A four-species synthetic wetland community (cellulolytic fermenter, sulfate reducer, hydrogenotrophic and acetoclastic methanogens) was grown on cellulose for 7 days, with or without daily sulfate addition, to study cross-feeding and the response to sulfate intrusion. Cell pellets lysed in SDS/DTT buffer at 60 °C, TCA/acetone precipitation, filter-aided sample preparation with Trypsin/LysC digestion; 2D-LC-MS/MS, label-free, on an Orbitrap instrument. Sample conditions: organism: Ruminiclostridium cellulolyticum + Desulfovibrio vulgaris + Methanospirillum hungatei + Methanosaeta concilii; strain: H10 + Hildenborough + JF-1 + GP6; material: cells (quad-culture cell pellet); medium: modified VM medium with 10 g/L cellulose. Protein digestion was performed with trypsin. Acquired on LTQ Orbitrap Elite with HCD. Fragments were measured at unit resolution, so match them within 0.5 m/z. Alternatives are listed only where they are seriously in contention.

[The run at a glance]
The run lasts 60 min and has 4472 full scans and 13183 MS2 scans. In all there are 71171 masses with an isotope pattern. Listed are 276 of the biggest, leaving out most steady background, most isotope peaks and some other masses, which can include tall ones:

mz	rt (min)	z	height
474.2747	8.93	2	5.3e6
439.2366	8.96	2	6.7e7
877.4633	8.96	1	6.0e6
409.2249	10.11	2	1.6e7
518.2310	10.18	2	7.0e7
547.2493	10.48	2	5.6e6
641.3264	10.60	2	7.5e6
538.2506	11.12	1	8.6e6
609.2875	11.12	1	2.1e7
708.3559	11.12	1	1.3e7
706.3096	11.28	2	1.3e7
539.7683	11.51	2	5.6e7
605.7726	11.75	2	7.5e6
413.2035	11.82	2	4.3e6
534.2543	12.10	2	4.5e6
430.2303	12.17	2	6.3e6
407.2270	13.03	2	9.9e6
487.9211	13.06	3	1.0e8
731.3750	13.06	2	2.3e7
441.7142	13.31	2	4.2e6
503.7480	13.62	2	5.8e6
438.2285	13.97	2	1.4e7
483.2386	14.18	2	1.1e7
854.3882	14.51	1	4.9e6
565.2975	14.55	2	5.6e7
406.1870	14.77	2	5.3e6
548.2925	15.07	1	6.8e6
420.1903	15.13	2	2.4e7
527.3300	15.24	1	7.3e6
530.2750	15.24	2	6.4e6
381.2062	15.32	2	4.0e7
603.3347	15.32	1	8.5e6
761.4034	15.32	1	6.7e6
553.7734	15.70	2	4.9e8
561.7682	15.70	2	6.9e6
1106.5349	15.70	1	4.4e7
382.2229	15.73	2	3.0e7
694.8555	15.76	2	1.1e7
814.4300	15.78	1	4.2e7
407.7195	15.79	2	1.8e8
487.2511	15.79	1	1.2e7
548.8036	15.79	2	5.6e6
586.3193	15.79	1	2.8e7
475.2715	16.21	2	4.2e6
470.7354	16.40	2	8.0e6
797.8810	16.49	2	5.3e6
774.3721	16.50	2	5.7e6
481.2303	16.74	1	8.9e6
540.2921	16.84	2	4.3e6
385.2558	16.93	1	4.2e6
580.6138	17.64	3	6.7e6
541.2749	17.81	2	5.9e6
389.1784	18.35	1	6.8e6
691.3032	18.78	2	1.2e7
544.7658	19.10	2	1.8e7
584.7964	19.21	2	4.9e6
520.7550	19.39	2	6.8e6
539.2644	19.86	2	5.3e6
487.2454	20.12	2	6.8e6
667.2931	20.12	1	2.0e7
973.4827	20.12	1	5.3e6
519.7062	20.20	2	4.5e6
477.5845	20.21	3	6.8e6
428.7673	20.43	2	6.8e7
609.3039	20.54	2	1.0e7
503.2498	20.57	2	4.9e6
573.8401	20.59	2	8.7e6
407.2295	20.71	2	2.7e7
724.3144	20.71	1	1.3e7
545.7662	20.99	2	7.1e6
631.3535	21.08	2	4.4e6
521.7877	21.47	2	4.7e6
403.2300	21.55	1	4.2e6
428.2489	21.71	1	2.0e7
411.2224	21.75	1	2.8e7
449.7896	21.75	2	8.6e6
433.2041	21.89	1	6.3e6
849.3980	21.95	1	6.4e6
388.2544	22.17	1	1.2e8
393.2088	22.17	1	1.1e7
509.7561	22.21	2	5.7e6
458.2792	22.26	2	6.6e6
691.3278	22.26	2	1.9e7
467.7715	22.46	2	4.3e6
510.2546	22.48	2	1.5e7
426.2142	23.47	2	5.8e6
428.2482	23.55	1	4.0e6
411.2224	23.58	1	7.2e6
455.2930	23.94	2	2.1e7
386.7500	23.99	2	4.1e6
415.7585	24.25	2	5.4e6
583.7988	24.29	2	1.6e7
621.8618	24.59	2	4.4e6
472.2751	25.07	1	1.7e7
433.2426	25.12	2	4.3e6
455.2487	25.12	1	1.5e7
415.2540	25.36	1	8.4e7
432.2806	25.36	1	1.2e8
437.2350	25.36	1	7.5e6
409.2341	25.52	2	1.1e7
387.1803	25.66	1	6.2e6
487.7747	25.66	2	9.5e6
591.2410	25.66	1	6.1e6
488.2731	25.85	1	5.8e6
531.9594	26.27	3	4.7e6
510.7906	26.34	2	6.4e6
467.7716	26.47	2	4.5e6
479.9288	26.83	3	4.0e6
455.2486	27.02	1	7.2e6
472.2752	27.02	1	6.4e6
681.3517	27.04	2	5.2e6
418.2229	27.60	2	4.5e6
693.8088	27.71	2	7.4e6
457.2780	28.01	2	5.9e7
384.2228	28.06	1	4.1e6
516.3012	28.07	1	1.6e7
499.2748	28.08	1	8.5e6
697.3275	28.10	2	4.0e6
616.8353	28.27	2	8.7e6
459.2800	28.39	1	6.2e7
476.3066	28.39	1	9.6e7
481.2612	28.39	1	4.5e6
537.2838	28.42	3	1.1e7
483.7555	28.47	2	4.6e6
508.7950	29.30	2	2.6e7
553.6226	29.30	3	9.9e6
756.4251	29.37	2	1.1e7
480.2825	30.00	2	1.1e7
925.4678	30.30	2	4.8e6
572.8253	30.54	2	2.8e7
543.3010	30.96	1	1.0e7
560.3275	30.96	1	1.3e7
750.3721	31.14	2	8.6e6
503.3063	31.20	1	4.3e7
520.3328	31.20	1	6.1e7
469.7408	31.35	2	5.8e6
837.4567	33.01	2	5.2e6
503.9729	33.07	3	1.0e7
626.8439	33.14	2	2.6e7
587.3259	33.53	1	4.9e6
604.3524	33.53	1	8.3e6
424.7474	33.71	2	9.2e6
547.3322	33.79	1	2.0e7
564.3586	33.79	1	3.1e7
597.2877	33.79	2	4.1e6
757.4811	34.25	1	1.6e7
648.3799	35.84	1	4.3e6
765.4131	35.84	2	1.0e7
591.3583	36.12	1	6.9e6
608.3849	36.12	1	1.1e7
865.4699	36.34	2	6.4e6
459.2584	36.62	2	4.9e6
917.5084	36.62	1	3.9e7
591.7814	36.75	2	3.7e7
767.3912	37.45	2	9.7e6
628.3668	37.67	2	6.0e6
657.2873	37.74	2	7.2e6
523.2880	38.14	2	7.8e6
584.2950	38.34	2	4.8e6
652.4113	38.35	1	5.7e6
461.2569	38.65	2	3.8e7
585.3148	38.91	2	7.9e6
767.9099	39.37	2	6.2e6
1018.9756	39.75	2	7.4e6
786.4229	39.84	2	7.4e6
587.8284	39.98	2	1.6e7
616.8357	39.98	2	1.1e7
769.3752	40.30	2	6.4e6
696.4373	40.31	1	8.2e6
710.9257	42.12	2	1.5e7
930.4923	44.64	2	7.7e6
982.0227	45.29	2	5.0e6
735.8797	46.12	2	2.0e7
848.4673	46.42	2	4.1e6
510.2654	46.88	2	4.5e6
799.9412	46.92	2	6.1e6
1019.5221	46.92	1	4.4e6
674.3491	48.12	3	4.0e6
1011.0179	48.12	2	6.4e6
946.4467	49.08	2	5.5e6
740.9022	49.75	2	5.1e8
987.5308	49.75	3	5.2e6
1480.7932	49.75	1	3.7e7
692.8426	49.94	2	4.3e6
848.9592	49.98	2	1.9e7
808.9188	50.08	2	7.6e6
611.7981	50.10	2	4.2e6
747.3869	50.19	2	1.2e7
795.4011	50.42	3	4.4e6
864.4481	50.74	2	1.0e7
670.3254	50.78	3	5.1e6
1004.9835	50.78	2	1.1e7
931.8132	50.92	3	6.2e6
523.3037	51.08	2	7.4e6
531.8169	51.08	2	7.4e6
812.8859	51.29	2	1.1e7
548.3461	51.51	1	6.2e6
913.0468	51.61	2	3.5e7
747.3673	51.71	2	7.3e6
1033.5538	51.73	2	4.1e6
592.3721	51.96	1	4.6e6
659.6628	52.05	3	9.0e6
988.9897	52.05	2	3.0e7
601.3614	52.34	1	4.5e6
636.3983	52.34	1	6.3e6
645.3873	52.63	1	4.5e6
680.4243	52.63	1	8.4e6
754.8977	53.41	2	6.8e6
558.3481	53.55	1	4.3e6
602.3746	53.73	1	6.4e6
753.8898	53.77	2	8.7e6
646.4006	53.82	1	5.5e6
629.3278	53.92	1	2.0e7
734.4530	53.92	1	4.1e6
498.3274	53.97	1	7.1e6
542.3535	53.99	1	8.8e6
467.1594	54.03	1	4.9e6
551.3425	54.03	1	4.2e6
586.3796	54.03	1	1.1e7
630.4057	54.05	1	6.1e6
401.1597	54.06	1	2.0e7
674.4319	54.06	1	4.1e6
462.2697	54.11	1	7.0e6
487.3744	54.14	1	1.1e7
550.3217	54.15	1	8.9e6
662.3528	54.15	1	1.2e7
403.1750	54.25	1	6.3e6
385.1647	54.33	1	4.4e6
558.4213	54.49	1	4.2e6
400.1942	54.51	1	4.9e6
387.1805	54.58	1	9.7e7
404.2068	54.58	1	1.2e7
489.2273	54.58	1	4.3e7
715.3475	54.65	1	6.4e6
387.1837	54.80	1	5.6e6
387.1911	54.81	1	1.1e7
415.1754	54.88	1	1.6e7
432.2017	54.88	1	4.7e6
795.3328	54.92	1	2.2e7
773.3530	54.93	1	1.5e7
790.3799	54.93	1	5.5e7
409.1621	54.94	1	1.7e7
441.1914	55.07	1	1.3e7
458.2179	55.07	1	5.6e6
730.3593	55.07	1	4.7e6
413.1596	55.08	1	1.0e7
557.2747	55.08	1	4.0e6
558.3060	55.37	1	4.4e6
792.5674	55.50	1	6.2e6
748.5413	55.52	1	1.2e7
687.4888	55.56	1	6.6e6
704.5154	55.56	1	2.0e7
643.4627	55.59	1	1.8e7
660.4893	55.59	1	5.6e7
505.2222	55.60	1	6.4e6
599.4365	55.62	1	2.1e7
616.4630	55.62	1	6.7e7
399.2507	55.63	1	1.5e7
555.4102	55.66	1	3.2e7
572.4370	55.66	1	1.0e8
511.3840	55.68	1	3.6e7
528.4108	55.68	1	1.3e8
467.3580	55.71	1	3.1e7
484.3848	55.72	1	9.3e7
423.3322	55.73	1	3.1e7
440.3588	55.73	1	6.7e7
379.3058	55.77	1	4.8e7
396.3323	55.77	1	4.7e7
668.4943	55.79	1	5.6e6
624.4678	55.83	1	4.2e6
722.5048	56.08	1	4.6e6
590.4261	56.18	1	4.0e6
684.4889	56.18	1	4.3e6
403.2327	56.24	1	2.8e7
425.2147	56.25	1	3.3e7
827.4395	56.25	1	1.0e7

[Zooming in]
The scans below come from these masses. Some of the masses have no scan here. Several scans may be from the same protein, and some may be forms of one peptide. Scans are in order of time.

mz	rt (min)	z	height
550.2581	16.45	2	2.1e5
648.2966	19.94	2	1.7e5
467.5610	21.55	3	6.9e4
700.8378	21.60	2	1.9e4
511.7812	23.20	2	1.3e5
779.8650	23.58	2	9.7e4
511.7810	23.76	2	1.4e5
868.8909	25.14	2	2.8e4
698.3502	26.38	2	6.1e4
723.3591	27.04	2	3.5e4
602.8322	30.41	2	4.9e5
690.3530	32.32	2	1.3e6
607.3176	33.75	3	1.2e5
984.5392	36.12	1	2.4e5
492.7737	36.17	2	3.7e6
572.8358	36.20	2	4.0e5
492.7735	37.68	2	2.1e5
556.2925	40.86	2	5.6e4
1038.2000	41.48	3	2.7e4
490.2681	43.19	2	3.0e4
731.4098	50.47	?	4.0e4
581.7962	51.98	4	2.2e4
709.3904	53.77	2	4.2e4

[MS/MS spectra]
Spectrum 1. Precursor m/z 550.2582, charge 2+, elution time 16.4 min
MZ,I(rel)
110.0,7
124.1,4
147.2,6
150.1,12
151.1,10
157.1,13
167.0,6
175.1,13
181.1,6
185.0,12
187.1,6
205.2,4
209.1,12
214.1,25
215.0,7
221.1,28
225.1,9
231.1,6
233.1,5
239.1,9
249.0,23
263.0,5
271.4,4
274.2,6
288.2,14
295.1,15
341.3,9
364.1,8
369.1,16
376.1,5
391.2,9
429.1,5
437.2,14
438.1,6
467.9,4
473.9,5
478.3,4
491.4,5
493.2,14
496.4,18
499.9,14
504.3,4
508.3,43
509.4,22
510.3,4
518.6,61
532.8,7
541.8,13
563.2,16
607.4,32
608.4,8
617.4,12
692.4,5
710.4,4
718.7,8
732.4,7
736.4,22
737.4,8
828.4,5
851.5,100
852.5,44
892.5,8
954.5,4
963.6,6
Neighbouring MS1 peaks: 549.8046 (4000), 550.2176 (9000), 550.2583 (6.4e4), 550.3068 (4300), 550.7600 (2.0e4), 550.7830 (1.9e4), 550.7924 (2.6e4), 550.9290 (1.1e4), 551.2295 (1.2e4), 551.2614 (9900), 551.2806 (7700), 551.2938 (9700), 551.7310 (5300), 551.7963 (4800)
Match: TM[+15.9949]DEVAYVR (99%)
Annotation: 851.5 = y7; 852.5 = y7 M+1; 508.3 = y4; 607.4 = y5; 221.1 = a2; 249.0 = b2; 736.4 = y6; 493.2 = b4; 437.2 = y3; 499.9 = y8(2+); 157.1 = y1-H2O; 175.1 = y1; 364.1 = b3; 737.4 = y6 M+1; 608.4 = y5 M+1; 231.1 = b2-H2O; 274.2 = y2

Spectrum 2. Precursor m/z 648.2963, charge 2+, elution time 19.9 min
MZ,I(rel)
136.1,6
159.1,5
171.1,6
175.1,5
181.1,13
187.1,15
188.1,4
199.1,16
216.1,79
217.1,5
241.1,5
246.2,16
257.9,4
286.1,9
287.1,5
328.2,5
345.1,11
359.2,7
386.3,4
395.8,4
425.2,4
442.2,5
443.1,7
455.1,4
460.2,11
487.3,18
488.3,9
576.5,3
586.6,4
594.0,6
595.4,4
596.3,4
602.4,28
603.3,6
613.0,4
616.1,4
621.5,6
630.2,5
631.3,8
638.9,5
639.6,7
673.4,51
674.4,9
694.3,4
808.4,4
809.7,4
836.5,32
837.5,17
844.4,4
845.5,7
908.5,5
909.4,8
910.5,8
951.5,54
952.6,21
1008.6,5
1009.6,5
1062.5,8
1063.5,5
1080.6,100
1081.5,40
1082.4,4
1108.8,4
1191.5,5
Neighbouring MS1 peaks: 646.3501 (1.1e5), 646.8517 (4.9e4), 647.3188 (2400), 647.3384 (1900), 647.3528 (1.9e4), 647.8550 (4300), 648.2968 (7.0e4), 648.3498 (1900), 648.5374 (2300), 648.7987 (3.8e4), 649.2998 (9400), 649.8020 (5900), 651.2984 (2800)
Match: SQEDYADQIAR (99%)
Annotation: 1080.6 = y9; 216.1 = b2; 951.5 = y8; 673.4 = y6; 1081.5 = y9 M+1; 836.5 = y7; 602.4 = y5; 952.6 = y8 M+1; 487.3 = y4; 837.5 = y7 M+1; 246.2 = y2; 199.1 = b2-NH3; 345.1 = b3; 460.2 = b4; 674.4 = y6 M+1; 1062.5 = y9-H2O; 359.2 = y3; 443.1 = b4-NH3; 603.3 = y5 M+1; 136.1 = imm. Y; 175.1 = y1; 442.2 = b4-H2O; 1191.5 = y10-NH3; 694.3 = b6

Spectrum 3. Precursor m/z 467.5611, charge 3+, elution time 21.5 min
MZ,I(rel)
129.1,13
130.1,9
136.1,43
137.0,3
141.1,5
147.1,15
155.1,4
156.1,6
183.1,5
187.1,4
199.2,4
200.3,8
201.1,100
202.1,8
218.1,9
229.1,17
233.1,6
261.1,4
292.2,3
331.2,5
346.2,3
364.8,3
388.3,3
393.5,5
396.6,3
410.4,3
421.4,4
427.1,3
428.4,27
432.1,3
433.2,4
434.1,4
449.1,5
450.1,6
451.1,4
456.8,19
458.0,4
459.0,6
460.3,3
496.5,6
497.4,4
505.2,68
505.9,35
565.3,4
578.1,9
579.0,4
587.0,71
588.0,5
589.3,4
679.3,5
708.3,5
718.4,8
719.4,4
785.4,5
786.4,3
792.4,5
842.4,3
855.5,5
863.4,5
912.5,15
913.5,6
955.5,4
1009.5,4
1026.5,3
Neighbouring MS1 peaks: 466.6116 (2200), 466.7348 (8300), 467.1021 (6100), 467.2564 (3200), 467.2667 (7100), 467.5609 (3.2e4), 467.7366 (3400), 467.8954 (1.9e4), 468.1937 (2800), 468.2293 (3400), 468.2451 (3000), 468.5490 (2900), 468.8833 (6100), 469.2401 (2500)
Match: DIYPGHEEELAK (99%)
Annotation: 201.1 = a2; 587.0 = y10(2+); 505.2 = y9(2+); 136.1 = imm. Y; 428.4 = y7(2+); 456.8 = y8(2+); 229.1 = b2; 147.1 = y1; 912.5 = y8; 129.1 = y1-H2O; 578.1 = y10-H2O(2+) or y10-NH3(2+); 218.1 = y2; 718.4 = y6; 913.5 = y8 M+1; 331.2 = y3; 855.5 = y7; 589.3 = y5; 1009.5 = y9; 719.4 = y6 M+1; 460.3 = y4

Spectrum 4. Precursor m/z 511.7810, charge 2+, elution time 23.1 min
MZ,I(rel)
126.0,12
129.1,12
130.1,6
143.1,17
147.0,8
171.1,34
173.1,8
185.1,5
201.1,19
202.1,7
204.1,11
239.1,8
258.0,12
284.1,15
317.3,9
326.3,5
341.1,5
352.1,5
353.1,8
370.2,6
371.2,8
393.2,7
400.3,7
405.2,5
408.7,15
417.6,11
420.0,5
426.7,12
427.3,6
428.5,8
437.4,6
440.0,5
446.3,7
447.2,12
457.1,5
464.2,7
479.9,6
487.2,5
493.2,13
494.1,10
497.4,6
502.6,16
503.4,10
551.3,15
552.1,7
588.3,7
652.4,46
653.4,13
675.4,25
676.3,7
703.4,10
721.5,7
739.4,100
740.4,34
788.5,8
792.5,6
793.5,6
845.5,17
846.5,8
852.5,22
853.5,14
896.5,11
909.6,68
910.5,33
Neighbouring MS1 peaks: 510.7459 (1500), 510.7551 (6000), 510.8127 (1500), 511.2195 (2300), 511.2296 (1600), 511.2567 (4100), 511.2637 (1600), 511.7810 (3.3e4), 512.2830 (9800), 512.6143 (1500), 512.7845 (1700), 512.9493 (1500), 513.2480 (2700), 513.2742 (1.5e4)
Match: LGLSTSM[+15.9949]LGK (99%)
Annotation: 739.4 = y7; 909.6 = y9; 652.4 = y6; 740.4 = y7 M+1; 171.1 = b2; 910.5 = y9 M+1; 852.5 = y8; 143.1 = a2; 502.6 = parent-H2O(2+); 551.3 = y5; 284.1 = b3; 853.5 = y8 M+1; 653.4 = y6 M+1; 129.1 = y1-H2O; 447.2 = y4-NH3; 426.7 = y8(2+); 204.1 = y2; 317.3 = y3; 371.2 = b4; 353.1 = b4-H2O; 147.0 = y1; 464.2 = y4; 552.1 = y5 M+1; 370.2 = y7(2+)

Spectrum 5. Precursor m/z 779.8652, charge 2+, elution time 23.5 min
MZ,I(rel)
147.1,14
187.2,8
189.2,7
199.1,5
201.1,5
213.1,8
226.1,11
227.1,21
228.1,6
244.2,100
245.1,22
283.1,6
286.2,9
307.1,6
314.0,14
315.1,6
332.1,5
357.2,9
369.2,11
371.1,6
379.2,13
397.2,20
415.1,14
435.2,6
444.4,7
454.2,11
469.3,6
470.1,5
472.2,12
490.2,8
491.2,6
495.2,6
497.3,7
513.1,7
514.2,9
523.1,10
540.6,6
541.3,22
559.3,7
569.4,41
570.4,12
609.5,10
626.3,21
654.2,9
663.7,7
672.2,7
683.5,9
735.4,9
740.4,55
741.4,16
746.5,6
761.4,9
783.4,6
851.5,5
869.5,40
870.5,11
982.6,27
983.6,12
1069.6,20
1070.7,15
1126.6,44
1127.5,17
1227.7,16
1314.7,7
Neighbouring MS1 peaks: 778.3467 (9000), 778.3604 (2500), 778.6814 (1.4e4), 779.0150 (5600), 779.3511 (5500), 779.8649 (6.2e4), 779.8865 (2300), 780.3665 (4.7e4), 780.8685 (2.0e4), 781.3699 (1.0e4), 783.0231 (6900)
Match: EDSTGSLEGNPDIPK (99%)
Annotation: 244.2 = y2; 740.4 = y7; 1126.6 = y11; 569.4 = y5; 869.5 = y8; 982.6 = y9; 245.1 = b2; 227.1 = b2-H2O; 1069.6 = y10; 1127.5 = y11 M+1; 741.4 = y7 M+1; 1227.7 = y12; 1070.7 = y10 M+1; 147.1 = y1; 314.0 = b3-H2O; 415.1 = b4-H2O; 570.4 = y5 M+1; 472.2 = b5-H2O or y4; 983.6 = y9 M+1; 870.5 = y8 M+1; 226.1 = y2-H2O; 454.2 = y4-H2O; 357.2 = y3; 683.5 = y6; 490.2 = b5; 559.3 = b6-H2O; 672.2 = b7-H2O; 1314.7 = y13; 435.2 = y8(2+); 851.5 = y8-H2O; 332.1 = b3

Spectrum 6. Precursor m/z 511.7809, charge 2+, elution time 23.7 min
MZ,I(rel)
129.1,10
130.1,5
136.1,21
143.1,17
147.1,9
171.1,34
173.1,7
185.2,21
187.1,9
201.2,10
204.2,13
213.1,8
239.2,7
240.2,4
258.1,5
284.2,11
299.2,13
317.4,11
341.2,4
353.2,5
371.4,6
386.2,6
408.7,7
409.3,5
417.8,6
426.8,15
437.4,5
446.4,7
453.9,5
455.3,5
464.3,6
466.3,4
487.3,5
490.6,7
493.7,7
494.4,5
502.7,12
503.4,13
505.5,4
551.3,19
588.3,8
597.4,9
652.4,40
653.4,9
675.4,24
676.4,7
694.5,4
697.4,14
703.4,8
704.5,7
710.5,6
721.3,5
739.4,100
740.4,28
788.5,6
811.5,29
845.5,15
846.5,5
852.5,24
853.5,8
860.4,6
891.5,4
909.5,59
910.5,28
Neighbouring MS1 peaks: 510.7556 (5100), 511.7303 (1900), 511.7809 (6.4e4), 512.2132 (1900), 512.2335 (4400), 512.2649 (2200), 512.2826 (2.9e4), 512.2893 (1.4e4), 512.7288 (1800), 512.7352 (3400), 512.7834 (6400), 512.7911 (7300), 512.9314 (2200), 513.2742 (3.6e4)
The same precursor as scan 4. Shared peaks include scan 4's y2, y4, y5, y6, y7, y8, y8(2+) and y9.
Match: LGLSTSM[+15.9949]LGK (99%)
Annotation: 739.4 = y7; 909.5 = y9; 652.4 = y6; 171.1 = b2; 740.4 = y7 M+1; 910.5 = y9 M+1; 852.5 = y8; 551.3 = y5; 143.1 = a2; 426.8 = y8(2+); 204.2 = y2; 299.2 = y3-H2O; 502.7 = parent-H2O(2+); 284.2 = b3; 129.1 = y1-H2O; 187.1 = y2-NH3; 653.4 = y6 M+1; 147.1 = y1; 853.5 = y8 M+1; 464.3 = y4; 371.4 = b4; 721.3 = y7-H2O; 353.2 = b4-H2O; 891.5 = y9-H2O

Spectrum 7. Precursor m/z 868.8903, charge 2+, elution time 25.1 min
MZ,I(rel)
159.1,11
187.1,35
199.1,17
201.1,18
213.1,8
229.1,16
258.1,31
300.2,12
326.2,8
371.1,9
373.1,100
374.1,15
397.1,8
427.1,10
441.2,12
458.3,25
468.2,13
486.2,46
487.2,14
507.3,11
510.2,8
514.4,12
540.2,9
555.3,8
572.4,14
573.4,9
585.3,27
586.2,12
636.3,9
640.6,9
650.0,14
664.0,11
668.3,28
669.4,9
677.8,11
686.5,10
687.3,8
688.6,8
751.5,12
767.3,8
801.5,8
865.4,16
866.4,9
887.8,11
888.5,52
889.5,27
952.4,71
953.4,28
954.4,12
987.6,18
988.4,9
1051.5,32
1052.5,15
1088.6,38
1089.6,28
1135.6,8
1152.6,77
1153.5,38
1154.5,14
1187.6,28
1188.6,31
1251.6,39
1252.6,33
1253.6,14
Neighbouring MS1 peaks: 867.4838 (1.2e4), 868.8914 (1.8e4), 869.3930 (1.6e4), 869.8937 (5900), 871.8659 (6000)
Match: DAADIVTVSNDENAM[+15.9949]R (99%)
Annotation: 373.1 = b4; 1152.6 = y10; 952.4 = y8; 486.2 = b5; 1251.6 = y11; 1153.5 = y10 M+1; 187.1 = b2; 1252.6 = y11 M+1; 1051.5 = y9; 258.1 = b3; 668.3 = b7-H2O; 953.4 = y8 M+1; 585.3 = b6; 458.3 = a5; 865.4 = y7; 374.1 = b4 M+1; 1052.5 = y9 M+1; 487.2 = b5 M+1; 468.2 = b5-H2O; 586.2 = b6 M+1; 507.3 = y4; 159.1 = a2; 686.5 = b7; 636.3 = y5; 866.4 = y7 M+1; 669.4 = b7-H2O M+1

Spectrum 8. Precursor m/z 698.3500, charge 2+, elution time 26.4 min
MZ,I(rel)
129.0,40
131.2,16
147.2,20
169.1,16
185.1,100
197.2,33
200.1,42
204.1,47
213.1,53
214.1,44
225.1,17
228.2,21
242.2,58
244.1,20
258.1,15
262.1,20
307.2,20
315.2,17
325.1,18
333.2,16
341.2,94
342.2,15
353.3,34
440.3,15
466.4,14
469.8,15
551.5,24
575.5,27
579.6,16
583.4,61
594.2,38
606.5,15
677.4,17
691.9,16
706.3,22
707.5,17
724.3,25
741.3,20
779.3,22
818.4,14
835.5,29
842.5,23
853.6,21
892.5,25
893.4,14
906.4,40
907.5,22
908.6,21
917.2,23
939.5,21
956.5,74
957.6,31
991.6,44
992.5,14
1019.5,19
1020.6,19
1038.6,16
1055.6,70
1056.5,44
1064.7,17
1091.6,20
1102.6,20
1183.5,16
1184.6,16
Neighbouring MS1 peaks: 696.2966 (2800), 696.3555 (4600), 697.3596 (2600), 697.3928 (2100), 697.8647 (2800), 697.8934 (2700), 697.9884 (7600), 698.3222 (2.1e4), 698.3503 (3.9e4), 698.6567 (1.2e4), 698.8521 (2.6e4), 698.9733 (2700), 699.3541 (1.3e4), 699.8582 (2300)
Match: VLQVNTM[+15.9949]NFEGK (99%)
Annotation: 185.1 = a2; 341.2 = b3; 956.5 = y8; 1055.6 = y9; 213.1 = b2; 204.1 = y2; 1056.5 = y9 M+1; 129.0 = y1-H2O; 594.2 = y5; 957.6 = y8 M+1; 724.3 = y6-NH3; 842.5 = y7; 741.3 = y6; 147.2 = y1; 1183.5 = y10; 333.2 = y3; 440.3 = b4

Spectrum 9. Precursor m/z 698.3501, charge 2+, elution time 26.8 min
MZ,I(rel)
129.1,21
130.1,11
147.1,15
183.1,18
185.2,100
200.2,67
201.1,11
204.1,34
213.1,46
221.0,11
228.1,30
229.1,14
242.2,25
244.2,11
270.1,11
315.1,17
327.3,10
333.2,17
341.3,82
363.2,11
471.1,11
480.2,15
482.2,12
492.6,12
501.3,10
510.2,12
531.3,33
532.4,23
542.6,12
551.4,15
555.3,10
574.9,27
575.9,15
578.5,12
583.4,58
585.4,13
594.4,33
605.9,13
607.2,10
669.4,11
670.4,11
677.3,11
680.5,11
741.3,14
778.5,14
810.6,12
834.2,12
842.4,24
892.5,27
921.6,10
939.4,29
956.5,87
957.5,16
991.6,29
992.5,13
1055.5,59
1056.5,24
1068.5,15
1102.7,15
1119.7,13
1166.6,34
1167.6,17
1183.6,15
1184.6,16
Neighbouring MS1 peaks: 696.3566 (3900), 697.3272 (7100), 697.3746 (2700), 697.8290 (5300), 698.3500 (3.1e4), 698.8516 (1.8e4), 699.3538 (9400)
Same precursor as scan 8 and at about the same time. The peaks in common include scan 8's y2, y3, y5, y6, y7, y8, y9 and y10.
Match: VLQVNTM[+15.9949]NFEGK (99%)
Annotation: 185.2 = a2; 956.5 = y8; 341.3 = b3; 1055.5 = y9; 583.4 = y10-H2O(2+); 213.1 = b2; 204.1 = y2; 1166.6 = y10-NH3; 594.4 = y5; 1056.5 = y9 M+1; 842.4 = y7; 129.1 = y1-H2O; 333.2 = y3; 1167.6 = y10-NH3 M+1; 957.5 = y8 M+1; 480.2 = y4; 147.1 = y1; 1183.6 = y10; 741.3 = y6

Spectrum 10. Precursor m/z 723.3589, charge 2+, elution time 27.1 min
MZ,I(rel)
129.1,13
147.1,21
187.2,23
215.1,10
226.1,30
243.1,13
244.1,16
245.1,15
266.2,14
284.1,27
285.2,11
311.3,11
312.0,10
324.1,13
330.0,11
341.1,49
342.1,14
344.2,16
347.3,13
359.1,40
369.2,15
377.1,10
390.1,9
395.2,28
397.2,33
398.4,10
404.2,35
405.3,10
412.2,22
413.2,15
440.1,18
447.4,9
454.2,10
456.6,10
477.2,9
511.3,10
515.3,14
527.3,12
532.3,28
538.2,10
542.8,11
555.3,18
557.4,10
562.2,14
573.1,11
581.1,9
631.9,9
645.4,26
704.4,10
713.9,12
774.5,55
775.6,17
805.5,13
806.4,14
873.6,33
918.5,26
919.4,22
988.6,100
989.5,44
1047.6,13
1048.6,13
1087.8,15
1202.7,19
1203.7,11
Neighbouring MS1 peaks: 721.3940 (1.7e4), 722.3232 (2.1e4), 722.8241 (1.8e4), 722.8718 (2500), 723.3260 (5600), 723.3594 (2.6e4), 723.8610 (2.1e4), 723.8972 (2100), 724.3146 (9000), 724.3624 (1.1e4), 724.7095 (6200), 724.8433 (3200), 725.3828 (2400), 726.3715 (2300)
Match: ENDVDVEIQGTVK (99%)
Annotation: 988.6 = y9; 774.5 = y7; 341.1 = b3-H2O; 989.5 = y9 M+1; 359.1 = b3; 404.2 = y4; 873.6 = y8; 226.1 = b2-H2O; 532.3 = y5; 645.4 = y6; 147.1 = y1; 1202.7 = y11; 555.3 = b5-H2O; 440.1 = b4-H2O; 775.6 = y7 M+1; 244.1 = b2; 1087.8 = y10; 515.3 = y5-NH3; 129.1 = y1-H2O; 347.3 = y3; 573.1 = b5; 1203.7 = y11 M+1; 405.3 = y4 M+1

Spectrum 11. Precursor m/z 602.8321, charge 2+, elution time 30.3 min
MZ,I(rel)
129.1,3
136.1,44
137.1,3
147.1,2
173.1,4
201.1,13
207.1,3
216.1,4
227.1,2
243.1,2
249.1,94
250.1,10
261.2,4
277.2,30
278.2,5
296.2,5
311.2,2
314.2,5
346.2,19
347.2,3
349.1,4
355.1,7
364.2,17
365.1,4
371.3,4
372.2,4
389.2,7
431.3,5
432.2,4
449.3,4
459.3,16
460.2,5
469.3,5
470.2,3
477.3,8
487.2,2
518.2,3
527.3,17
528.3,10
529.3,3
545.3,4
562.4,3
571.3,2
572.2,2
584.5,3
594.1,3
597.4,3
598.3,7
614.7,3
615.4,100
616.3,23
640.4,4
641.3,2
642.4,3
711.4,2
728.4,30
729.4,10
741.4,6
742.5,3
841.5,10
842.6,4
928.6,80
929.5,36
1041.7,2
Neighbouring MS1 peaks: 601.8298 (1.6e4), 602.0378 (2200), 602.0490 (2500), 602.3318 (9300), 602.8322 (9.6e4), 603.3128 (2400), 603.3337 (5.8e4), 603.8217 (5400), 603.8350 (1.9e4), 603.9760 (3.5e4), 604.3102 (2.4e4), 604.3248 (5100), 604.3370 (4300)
Match: YISIIPEQNK (99%)
Annotation: 615.4 = y5; 249.1 = a2; 928.6 = y8; 929.5 = y8 M+1; 728.4 = y6; 277.2 = b2; 616.3 = y5 M+1; 346.2 = b3-H2O; 364.2 = b3; 459.3 = b4-H2O; 841.5 = y7; 729.4 = y6 M+1; 477.3 = b4; 598.3 = y5-NH3; 389.2 = y3; 842.6 = y7 M+1; 371.3 = y3-H2O; 261.2 = y2; 449.3 = a4; 365.1 = b3 M+1; 597.4 = y5-H2O; 129.1 = y1-H2O; 562.4 = a5; 518.2 = y4; 147.1 = y1; 711.4 = y6-NH3

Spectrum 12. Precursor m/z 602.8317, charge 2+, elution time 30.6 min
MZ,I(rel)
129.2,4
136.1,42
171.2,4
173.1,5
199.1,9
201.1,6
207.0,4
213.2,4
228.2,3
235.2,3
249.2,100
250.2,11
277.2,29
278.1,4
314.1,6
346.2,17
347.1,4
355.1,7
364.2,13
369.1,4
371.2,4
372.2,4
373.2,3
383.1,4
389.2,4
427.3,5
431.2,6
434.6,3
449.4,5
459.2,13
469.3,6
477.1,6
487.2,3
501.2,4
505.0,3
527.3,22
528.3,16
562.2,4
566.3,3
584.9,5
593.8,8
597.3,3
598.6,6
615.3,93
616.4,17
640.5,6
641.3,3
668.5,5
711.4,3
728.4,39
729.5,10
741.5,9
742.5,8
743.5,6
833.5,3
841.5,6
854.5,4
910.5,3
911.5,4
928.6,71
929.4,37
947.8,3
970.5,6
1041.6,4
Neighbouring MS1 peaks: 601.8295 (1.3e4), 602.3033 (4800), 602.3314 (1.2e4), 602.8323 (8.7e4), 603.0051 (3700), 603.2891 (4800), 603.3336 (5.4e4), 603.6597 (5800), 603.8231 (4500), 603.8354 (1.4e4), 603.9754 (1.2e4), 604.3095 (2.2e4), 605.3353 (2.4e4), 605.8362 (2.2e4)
The same precursor as scan 11 and at about the same time. Shared peaks include that scan's b2, b3, y3, y5, y6, y7 and y8.
Match: YISIIPEQNK (99%)
Annotation: 249.2 = a2; 615.3 = y5; 928.6 = y8; 728.4 = y6; 929.4 = y8 M+1; 277.2 = b2; 616.4 = y5 M+1; 346.2 = b3-H2O; 459.2 = b4-H2O; 364.2 = b3; 729.5 = y6 M+1; 593.8 = parent-H2O(2+); 841.5 = y7; 449.4 = a4; 129.2 = y1-H2O; 371.2 = y3-H2O; 501.2 = y4-NH3; 911.5 = y8-NH3; 389.2 = y3; 910.5 = y8-H2O; 711.4 = y6-NH3; 597.3 = y5-H2O

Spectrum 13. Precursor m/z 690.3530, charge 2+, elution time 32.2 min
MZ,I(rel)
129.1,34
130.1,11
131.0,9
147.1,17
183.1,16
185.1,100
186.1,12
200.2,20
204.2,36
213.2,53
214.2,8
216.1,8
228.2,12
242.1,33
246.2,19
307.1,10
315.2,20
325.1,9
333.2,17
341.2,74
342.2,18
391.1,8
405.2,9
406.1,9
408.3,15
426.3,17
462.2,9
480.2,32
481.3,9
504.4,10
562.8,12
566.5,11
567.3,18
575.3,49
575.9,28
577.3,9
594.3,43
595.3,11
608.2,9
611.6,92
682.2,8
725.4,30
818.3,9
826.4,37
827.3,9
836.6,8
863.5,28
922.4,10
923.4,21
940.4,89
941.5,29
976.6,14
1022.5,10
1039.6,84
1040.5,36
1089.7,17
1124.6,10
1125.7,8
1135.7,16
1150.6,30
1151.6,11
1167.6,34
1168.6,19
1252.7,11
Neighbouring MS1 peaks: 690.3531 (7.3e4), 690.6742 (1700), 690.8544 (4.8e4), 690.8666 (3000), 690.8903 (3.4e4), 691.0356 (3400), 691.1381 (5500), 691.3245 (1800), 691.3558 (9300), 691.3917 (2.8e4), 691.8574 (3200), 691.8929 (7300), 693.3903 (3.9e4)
Against scan 8, this peptide measures about 15.99 Da lighter. Recurring here: scan 8's b2, b3, y1, y2, y3 and y5. Shifted by that mass: that scan's y6 to 725.4, y7 to 826.4, y8 to 940.4, y9 to 1039.6, y10 to 1167.6.
Match: VLQVNTMNFEGK (99%)
Annotation: 185.1 = a2; 940.4 = y8; 1039.6 = y9; 341.2 = b3; 213.2 = b2; 594.3 = y5; 826.4 = y7; 204.2 = y2; 1040.5 = y9 M+1; 129.1 = y1-H2O; 1167.6 = y10; 480.2 = y4; 725.4 = y6; 941.5 = y8 M+1; 923.4 = y8-NH3; 315.2 = y3-H2O; 1168.6 = y10 M+1; 333.2 = y3; 147.1 = y1; 595.3 = y5 M+1; 1022.5 = y9-NH3; 481.3 = y4 M+1; 577.3 = y5-NH3; 827.3 = y7 M+1; 462.2 = y4-H2O

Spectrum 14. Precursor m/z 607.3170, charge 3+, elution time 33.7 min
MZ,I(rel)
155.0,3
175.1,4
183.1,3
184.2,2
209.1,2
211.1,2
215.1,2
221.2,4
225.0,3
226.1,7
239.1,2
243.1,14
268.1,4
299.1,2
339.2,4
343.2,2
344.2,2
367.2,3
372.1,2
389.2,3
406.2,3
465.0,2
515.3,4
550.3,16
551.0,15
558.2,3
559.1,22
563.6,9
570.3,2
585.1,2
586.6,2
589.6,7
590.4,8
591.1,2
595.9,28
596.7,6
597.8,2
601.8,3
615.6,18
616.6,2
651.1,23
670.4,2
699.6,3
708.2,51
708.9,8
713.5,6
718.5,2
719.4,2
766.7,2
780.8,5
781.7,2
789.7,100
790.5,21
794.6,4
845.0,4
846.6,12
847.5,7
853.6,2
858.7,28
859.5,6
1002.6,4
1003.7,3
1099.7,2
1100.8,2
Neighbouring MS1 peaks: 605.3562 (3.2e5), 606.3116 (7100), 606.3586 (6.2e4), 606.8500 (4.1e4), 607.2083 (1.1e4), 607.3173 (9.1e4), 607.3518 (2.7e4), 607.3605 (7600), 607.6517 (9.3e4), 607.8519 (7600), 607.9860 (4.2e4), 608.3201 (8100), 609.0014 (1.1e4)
Match: NQYNALSTQIENIRR (99%)
Annotation: 789.7 = y13(2+); 708.2 = y12(2+); 651.1 = y11(2+); 559.1 = y9(2+); 615.6 = y10(2+); 243.1 = b2; 226.1 = b2-NH3; 515.3 = y8(2+); 175.1 = y1; 406.2 = b3; 389.2 = b3-NH3; 225.0 = b2-H2O; 465.0 = y7(2+); 215.1 = a2

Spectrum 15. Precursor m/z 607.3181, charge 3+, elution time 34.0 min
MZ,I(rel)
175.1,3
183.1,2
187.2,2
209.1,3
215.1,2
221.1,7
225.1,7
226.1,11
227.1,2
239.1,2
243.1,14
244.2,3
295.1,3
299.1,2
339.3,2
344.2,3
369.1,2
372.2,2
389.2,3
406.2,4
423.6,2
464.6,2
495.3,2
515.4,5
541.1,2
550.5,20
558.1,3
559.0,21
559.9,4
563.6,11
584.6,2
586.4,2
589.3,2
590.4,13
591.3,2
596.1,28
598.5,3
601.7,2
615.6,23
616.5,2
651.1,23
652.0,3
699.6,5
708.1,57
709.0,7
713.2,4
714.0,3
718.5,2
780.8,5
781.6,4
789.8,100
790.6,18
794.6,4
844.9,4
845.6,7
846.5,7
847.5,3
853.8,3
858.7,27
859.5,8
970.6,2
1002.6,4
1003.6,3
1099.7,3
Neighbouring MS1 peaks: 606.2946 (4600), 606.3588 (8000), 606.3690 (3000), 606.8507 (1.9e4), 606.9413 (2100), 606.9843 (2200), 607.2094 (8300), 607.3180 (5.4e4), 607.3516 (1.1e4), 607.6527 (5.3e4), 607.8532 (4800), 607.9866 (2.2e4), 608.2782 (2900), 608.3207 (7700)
The same precursor as scan 14 and at about the same time. Recurring here: scan 14's b3, y1, y8(2+), y9(2+), y10(2+), y11(2+), y12(2+) and y13(2+).
Match: NQYNALSTQIENIRR (99%)
Annotation: 789.8 = y13(2+); 708.1 = y12(2+); 615.6 = y10(2+); 651.1 = y11(2+); 559.0 = y9(2+); 243.1 = b2; 226.1 = b2-NH3; 225.1 = b2-H2O; 515.4 = y8(2+); 406.2 = b3; 175.1 = y1; 389.2 = b3-NH3

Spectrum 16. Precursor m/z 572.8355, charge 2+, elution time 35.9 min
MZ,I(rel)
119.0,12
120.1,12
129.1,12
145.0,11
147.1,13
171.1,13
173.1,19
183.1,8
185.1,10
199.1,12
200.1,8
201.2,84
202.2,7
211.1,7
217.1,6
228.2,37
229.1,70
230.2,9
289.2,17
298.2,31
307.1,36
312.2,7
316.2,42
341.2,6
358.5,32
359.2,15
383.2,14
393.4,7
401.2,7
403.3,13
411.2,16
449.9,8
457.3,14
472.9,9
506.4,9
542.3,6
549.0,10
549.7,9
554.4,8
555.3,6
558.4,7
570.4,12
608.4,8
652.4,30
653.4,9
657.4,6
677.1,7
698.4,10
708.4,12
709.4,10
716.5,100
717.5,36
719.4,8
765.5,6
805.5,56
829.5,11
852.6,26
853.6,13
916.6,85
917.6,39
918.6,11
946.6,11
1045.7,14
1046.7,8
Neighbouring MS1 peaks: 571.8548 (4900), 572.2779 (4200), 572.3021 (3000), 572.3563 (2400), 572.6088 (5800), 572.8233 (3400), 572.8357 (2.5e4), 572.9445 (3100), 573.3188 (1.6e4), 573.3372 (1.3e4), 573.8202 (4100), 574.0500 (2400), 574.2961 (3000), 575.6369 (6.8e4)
Match: VESLPLM[+15.9949]VIK (99%)
Annotation: 716.5 = y6; 916.6 = y8; 201.2 = a2; 229.1 = b2; 316.2 = b3; 917.6 = y8 M+1; 717.5 = y6 M+1; 298.2 = b3-H2O; 411.2 = b4-H2O; 1045.7 = y9; 147.1 = y1; 129.1 = y1-H2O; 829.5 = y7; 698.4 = y6-H2O; 506.4 = y4; 1046.7 = y9 M+1; 449.9 = y8-H2O(2+); 211.1 = b2-H2O; 401.2 = a4; 341.2 = y3-H2O

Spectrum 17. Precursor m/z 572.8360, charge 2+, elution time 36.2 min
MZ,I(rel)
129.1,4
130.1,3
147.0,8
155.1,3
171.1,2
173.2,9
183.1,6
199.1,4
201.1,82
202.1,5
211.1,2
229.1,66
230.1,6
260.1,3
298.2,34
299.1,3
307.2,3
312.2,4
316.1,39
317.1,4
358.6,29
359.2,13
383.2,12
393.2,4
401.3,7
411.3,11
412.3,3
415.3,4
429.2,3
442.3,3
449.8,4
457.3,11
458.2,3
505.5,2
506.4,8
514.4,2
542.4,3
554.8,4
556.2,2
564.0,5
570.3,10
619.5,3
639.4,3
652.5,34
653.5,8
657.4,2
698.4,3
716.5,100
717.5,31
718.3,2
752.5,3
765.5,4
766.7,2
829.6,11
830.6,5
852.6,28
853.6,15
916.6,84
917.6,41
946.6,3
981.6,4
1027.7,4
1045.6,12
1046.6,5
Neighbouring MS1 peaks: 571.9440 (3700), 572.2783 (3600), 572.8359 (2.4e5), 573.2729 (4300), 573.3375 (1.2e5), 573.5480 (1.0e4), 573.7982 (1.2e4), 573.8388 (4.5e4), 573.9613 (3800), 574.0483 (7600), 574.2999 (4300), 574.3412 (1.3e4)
Same precursor as scan 16 and at about the same time. Shared peaks include scan 16's b2, b3, y1, y4, y6, y7, y8 and y9.
Match: VESLPLM[+15.9949]VIK (99%)
Annotation: 716.5 = y6; 916.6 = y8; 201.1 = a2; 229.1 = b2; 917.6 = y8 M+1; 316.1 = b3; 298.2 = b3-H2O; 717.5 = y6 M+1; 359.2 = y3; 1045.6 = y9; 829.6 = y7; 411.3 = b4-H2O; 147.0 = y1; 506.4 = y4; 401.3 = a4; 830.6 = y7 M+1; 564.0 = parent-H2O(2+); 1046.6 = y9 M+1; 1027.7 = y9-H2O; 415.3 = y7(2+); 129.1 = y1-H2O; 429.2 = b4; 619.5 = y5; 639.4 = b6; 412.3 = b4-H2O M+1; 211.1 = b2-H2O

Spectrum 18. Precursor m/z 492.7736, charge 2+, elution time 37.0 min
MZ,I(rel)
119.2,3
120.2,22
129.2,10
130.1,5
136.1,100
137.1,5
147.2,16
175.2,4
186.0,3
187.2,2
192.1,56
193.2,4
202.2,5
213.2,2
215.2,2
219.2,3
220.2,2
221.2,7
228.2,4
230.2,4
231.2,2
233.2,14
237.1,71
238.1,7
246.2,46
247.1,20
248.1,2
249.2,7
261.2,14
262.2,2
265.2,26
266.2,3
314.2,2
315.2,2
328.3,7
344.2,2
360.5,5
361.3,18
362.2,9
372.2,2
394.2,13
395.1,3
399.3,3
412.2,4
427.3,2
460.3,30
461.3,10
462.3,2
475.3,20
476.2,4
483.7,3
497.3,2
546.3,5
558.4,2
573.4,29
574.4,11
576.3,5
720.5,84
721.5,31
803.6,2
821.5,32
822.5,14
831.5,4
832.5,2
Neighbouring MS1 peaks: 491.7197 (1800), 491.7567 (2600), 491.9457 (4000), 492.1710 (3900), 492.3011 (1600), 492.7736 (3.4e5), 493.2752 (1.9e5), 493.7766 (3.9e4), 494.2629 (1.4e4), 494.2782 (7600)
Match: YTFIVDVK (99%)
Annotation: 720.5 = y6; 237.1 = a2; 246.2 = y2; 821.5 = y7; 721.5 = y6 M+1; 460.3 = y4; 573.4 = y5; 265.2 = b2; 120.2 = imm. F; 361.3 = y3; 147.2 = y1; 822.5 = y7 M+1; 394.2 = b3-H2O; 574.4 = y5 M+1; 461.3 = y4 M+1; 129.2 = y1-H2O; 412.2 = b3; 228.2 = y2-H2O; 395.1 = b3-H2O M+1; 803.6 = y7-H2O; 344.2 = y3-NH3; 497.3 = a4

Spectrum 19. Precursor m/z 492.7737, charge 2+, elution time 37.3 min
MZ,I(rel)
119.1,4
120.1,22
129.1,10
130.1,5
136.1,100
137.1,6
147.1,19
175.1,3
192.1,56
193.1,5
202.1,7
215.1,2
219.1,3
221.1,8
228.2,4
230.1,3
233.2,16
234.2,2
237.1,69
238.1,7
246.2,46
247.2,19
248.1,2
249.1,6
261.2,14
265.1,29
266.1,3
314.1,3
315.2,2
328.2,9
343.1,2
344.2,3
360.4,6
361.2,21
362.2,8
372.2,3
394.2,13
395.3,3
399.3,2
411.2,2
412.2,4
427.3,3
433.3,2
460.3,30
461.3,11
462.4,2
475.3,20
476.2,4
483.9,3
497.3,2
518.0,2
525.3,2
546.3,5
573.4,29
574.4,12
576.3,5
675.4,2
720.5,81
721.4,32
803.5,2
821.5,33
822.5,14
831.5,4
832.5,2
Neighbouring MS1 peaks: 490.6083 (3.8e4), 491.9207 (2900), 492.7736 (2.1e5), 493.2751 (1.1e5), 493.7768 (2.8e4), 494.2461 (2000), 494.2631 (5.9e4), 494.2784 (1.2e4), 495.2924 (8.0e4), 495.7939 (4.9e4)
Same precursor as scan 18 and at about the same time. Shared peaks include that scan's b3, y1, y2, y3, y4, y5, y6 and y7.
Match: YTFIVDVK (99%)
Annotation: 720.5 = y6; 237.1 = a2; 246.2 = y2; 821.5 = y7; 721.4 = y6 M+1; 460.3 = y4; 265.1 = b2; 573.4 = y5; 120.1 = imm. F; 361.2 = y3; 147.1 = y1; 822.5 = y7 M+1; 394.2 = b3-H2O; 574.4 = y5 M+1; 461.3 = y4 M+1; 129.1 = y1-H2O; 412.2 = b3; 228.2 = y2-H2O; 344.2 = y3-NH3; 483.9 = parent-H2O(2+); 395.3 = b3-H2O M+1; 497.3 = a4; 525.3 = b4; 803.5 = y7-H2O

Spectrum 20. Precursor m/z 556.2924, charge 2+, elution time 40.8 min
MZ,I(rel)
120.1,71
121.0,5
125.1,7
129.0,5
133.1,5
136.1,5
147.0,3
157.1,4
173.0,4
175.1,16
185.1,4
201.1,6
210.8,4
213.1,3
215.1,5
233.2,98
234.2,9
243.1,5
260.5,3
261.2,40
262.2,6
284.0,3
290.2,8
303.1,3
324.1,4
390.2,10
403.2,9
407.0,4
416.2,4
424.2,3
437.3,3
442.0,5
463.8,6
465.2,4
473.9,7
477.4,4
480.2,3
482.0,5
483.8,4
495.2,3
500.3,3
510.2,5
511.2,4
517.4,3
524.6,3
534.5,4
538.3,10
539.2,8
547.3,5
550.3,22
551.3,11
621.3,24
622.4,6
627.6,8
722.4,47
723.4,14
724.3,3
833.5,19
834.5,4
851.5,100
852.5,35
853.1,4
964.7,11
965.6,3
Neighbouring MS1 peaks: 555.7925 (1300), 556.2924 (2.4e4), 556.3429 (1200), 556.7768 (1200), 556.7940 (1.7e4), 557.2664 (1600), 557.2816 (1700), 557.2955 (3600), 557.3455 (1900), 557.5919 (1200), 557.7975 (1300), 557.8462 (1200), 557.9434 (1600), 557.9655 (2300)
Match: FLETAFLDR (99%)
Annotation: 851.5 = y7; 233.2 = a2; 722.4 = y6; 261.2 = b2; 852.5 = y7 M+1; 621.3 = y5; 550.3 = y4; 833.5 = y7-H2O; 175.1 = y1; 723.4 = y6 M+1; 964.7 = y8; 390.2 = b3; 403.2 = y3; 290.2 = y2; 622.4 = y5 M+1; 243.1 = b2-H2O; 547.3 = parent-H2O(2+); 157.1 = y1-H2O; 965.6 = y8 M+1

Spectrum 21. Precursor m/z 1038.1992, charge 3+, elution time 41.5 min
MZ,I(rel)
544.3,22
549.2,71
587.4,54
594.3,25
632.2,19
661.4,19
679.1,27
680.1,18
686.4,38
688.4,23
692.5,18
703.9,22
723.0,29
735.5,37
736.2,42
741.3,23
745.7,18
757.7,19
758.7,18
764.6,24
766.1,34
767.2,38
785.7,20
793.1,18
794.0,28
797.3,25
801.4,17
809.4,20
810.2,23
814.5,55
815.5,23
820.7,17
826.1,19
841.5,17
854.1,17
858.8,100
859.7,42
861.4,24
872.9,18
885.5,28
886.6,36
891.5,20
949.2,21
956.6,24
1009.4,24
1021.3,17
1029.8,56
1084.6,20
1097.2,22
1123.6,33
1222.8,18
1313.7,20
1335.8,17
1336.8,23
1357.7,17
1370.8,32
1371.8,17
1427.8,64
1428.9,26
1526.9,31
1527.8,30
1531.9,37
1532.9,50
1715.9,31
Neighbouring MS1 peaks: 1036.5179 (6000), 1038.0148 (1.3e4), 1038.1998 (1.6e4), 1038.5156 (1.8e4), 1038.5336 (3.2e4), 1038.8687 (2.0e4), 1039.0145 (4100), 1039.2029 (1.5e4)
Match: VTSSAADQTGLNAGTIVVGGGGDQAAGAVGNGIVK (90%)
Annotation: 1427.8 = y17; 814.5 = y9; 587.4 = y6; 686.4 = y7; 1370.8 = y16; 1526.9 = y18; 1527.8 = y18 M+1; 885.5 = y10; 794.0 = b17(2+); 1428.9 = y17 M+1; 956.6 = y11; 861.4 = b9; 815.5 = y9 M+1; 949.2 = y22(2+); 1313.7 = y15; 891.5 = b20-H2O(2+); 1084.6 = y12; 757.7 = y8; 632.2 = b7; 1357.7 = b15-NH3; 1371.8 = y16 M+1

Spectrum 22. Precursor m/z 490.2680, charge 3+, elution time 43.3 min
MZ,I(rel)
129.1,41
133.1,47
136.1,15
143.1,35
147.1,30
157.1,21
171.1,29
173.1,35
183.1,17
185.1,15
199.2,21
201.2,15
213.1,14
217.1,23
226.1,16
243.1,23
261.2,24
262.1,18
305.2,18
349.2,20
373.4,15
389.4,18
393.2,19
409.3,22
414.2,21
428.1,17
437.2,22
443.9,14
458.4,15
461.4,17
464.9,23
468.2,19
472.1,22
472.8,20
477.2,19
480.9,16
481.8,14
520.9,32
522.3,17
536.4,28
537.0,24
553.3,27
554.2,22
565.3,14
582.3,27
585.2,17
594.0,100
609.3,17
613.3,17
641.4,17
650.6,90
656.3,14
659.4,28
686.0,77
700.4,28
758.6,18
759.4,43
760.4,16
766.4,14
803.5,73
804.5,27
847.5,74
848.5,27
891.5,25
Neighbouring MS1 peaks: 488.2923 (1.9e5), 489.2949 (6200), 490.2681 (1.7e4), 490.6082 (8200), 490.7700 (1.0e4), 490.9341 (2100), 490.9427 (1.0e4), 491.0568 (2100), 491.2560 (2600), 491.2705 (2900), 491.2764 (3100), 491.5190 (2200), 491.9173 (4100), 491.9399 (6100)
Match: no reliable match

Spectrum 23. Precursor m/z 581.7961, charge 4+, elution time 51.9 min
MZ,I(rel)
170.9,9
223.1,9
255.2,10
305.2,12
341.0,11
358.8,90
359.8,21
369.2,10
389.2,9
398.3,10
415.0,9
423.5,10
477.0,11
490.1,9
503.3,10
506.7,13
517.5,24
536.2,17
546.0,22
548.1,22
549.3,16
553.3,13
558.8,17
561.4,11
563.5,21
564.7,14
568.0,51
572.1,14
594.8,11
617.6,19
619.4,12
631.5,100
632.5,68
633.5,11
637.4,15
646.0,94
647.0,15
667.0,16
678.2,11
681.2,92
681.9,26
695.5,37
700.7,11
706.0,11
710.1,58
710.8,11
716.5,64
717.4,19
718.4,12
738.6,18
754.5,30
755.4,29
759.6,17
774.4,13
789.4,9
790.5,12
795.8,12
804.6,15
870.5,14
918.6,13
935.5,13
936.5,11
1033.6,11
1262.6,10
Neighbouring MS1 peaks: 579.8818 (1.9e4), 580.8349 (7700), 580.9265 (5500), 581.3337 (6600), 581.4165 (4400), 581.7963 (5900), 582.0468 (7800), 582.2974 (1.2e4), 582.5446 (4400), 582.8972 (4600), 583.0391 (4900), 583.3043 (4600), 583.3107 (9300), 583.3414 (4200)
Match: FAITNVAGDAAYTSFIGHELAR (75%)
Annotation: 631.5 = y18(3+); 646.0 = b6; 358.8 = y3; 681.9 = y6; 517.5 = y14(3+); 359.8 = y3 M+1; 804.6 = y15(2+); 918.6 = b18(2+); 341.0 = y3-H2O; 415.0 = b4-H2O

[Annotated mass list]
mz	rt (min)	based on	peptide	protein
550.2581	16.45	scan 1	TM[+15.9949]DEVAYVR	nrdR
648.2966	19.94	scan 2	SQEDYADQIAR	Lipoprotein, putative (F4BTS0)
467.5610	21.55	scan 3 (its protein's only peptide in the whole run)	DIYPGHEEELAK	HAD-superfamily hydrolase, subfamily IA, variant 1 (B8I3S3) (rests on one peptide)
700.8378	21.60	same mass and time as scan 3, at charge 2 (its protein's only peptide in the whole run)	DIYPGHEEELAK	HAD-superfamily hydrolase, subfamily IA, variant 1 (B8I3S3) (rests on one peptide)
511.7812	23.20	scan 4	LGLSTSM[+15.9949]LGK	xylB
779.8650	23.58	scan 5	EDSTGSLEGNPDIPK	Lipoprotein, putative (F4BTS0)
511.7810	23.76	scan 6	LGLSTSM[+15.9949]LGK	xylB
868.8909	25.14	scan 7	DAADIVTVSNDENAM[+15.9949]R	Cof-like hydrolase (B8I356)
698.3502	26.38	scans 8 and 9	VLQVNTM[+15.9949]NFEGK	rplW
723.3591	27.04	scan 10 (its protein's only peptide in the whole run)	ENDVDVEIQGTVK	Transcriptional regulator, MerR family (B8I6X2) (rests on one peptide)
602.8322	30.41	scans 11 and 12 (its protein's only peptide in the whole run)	YISIIPEQNK	Filamentation induced by cAMP protein Fic (B8I7D9) (rests on one peptide)
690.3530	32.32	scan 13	VLQVNTMNFEGK	rplW
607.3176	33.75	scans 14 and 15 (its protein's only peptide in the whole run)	NQYNALSTQIENIRR	SMC domain protein (B8I143) (rests on one peptide)
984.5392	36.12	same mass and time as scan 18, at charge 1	YTFIVDVK	rplW
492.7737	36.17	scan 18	YTFIVDVK	rplW
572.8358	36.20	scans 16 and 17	VESLPLM[+15.9949]VIK	nrdR
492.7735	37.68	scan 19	YTFIVDVK	rplW
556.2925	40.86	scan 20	FLETAFLDR	Cof-like hydrolase (B8I356)
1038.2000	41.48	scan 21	VTSSAADQTGLNAGTIVVGGGGDQAAGAVGNGIVK	xylB
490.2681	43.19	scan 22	unknown	-
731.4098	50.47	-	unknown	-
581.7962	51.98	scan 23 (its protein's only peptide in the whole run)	FAITNVAGDAAYTSFIGHELAR (uncertain)	rps3ae, if the peptide is right (rests on one peptide)
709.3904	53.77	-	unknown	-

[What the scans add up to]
- Scans 1, 16 and 17: 2 peptides of Transcriptional repressor NrdR (nrdR, B8I3X2). These scans cover residues 44-53 and 118-126 of its 154 residues.
- Scans 2 and 5: 2 peptides of Lipoprotein, putative (MCON_3162, F4BTS0, Methanothrix soehngenii). These scans cover residues 25-39 and 119-129 of its 189 residues.
- Scans 4, 6 and 21: 2 peptides of Xylulose kinase (xylB, B8I1T4). These scans cover residues 198-207 and 218-252 of its 509 residues.
- Scans 7 and 20: 2 peptides of Cof-like hydrolase (Ccel_1851, B8I356). These scans cover residues 82-90 and 246-261 of its 274 residues.
- Scans 8, 9, 13, 18 and 19: 2 peptides of Large ribosomal subunit protein uL23 (rplW, B8I7Y1). These scans cover residues 26-33 and 51-62 of its 117 residues.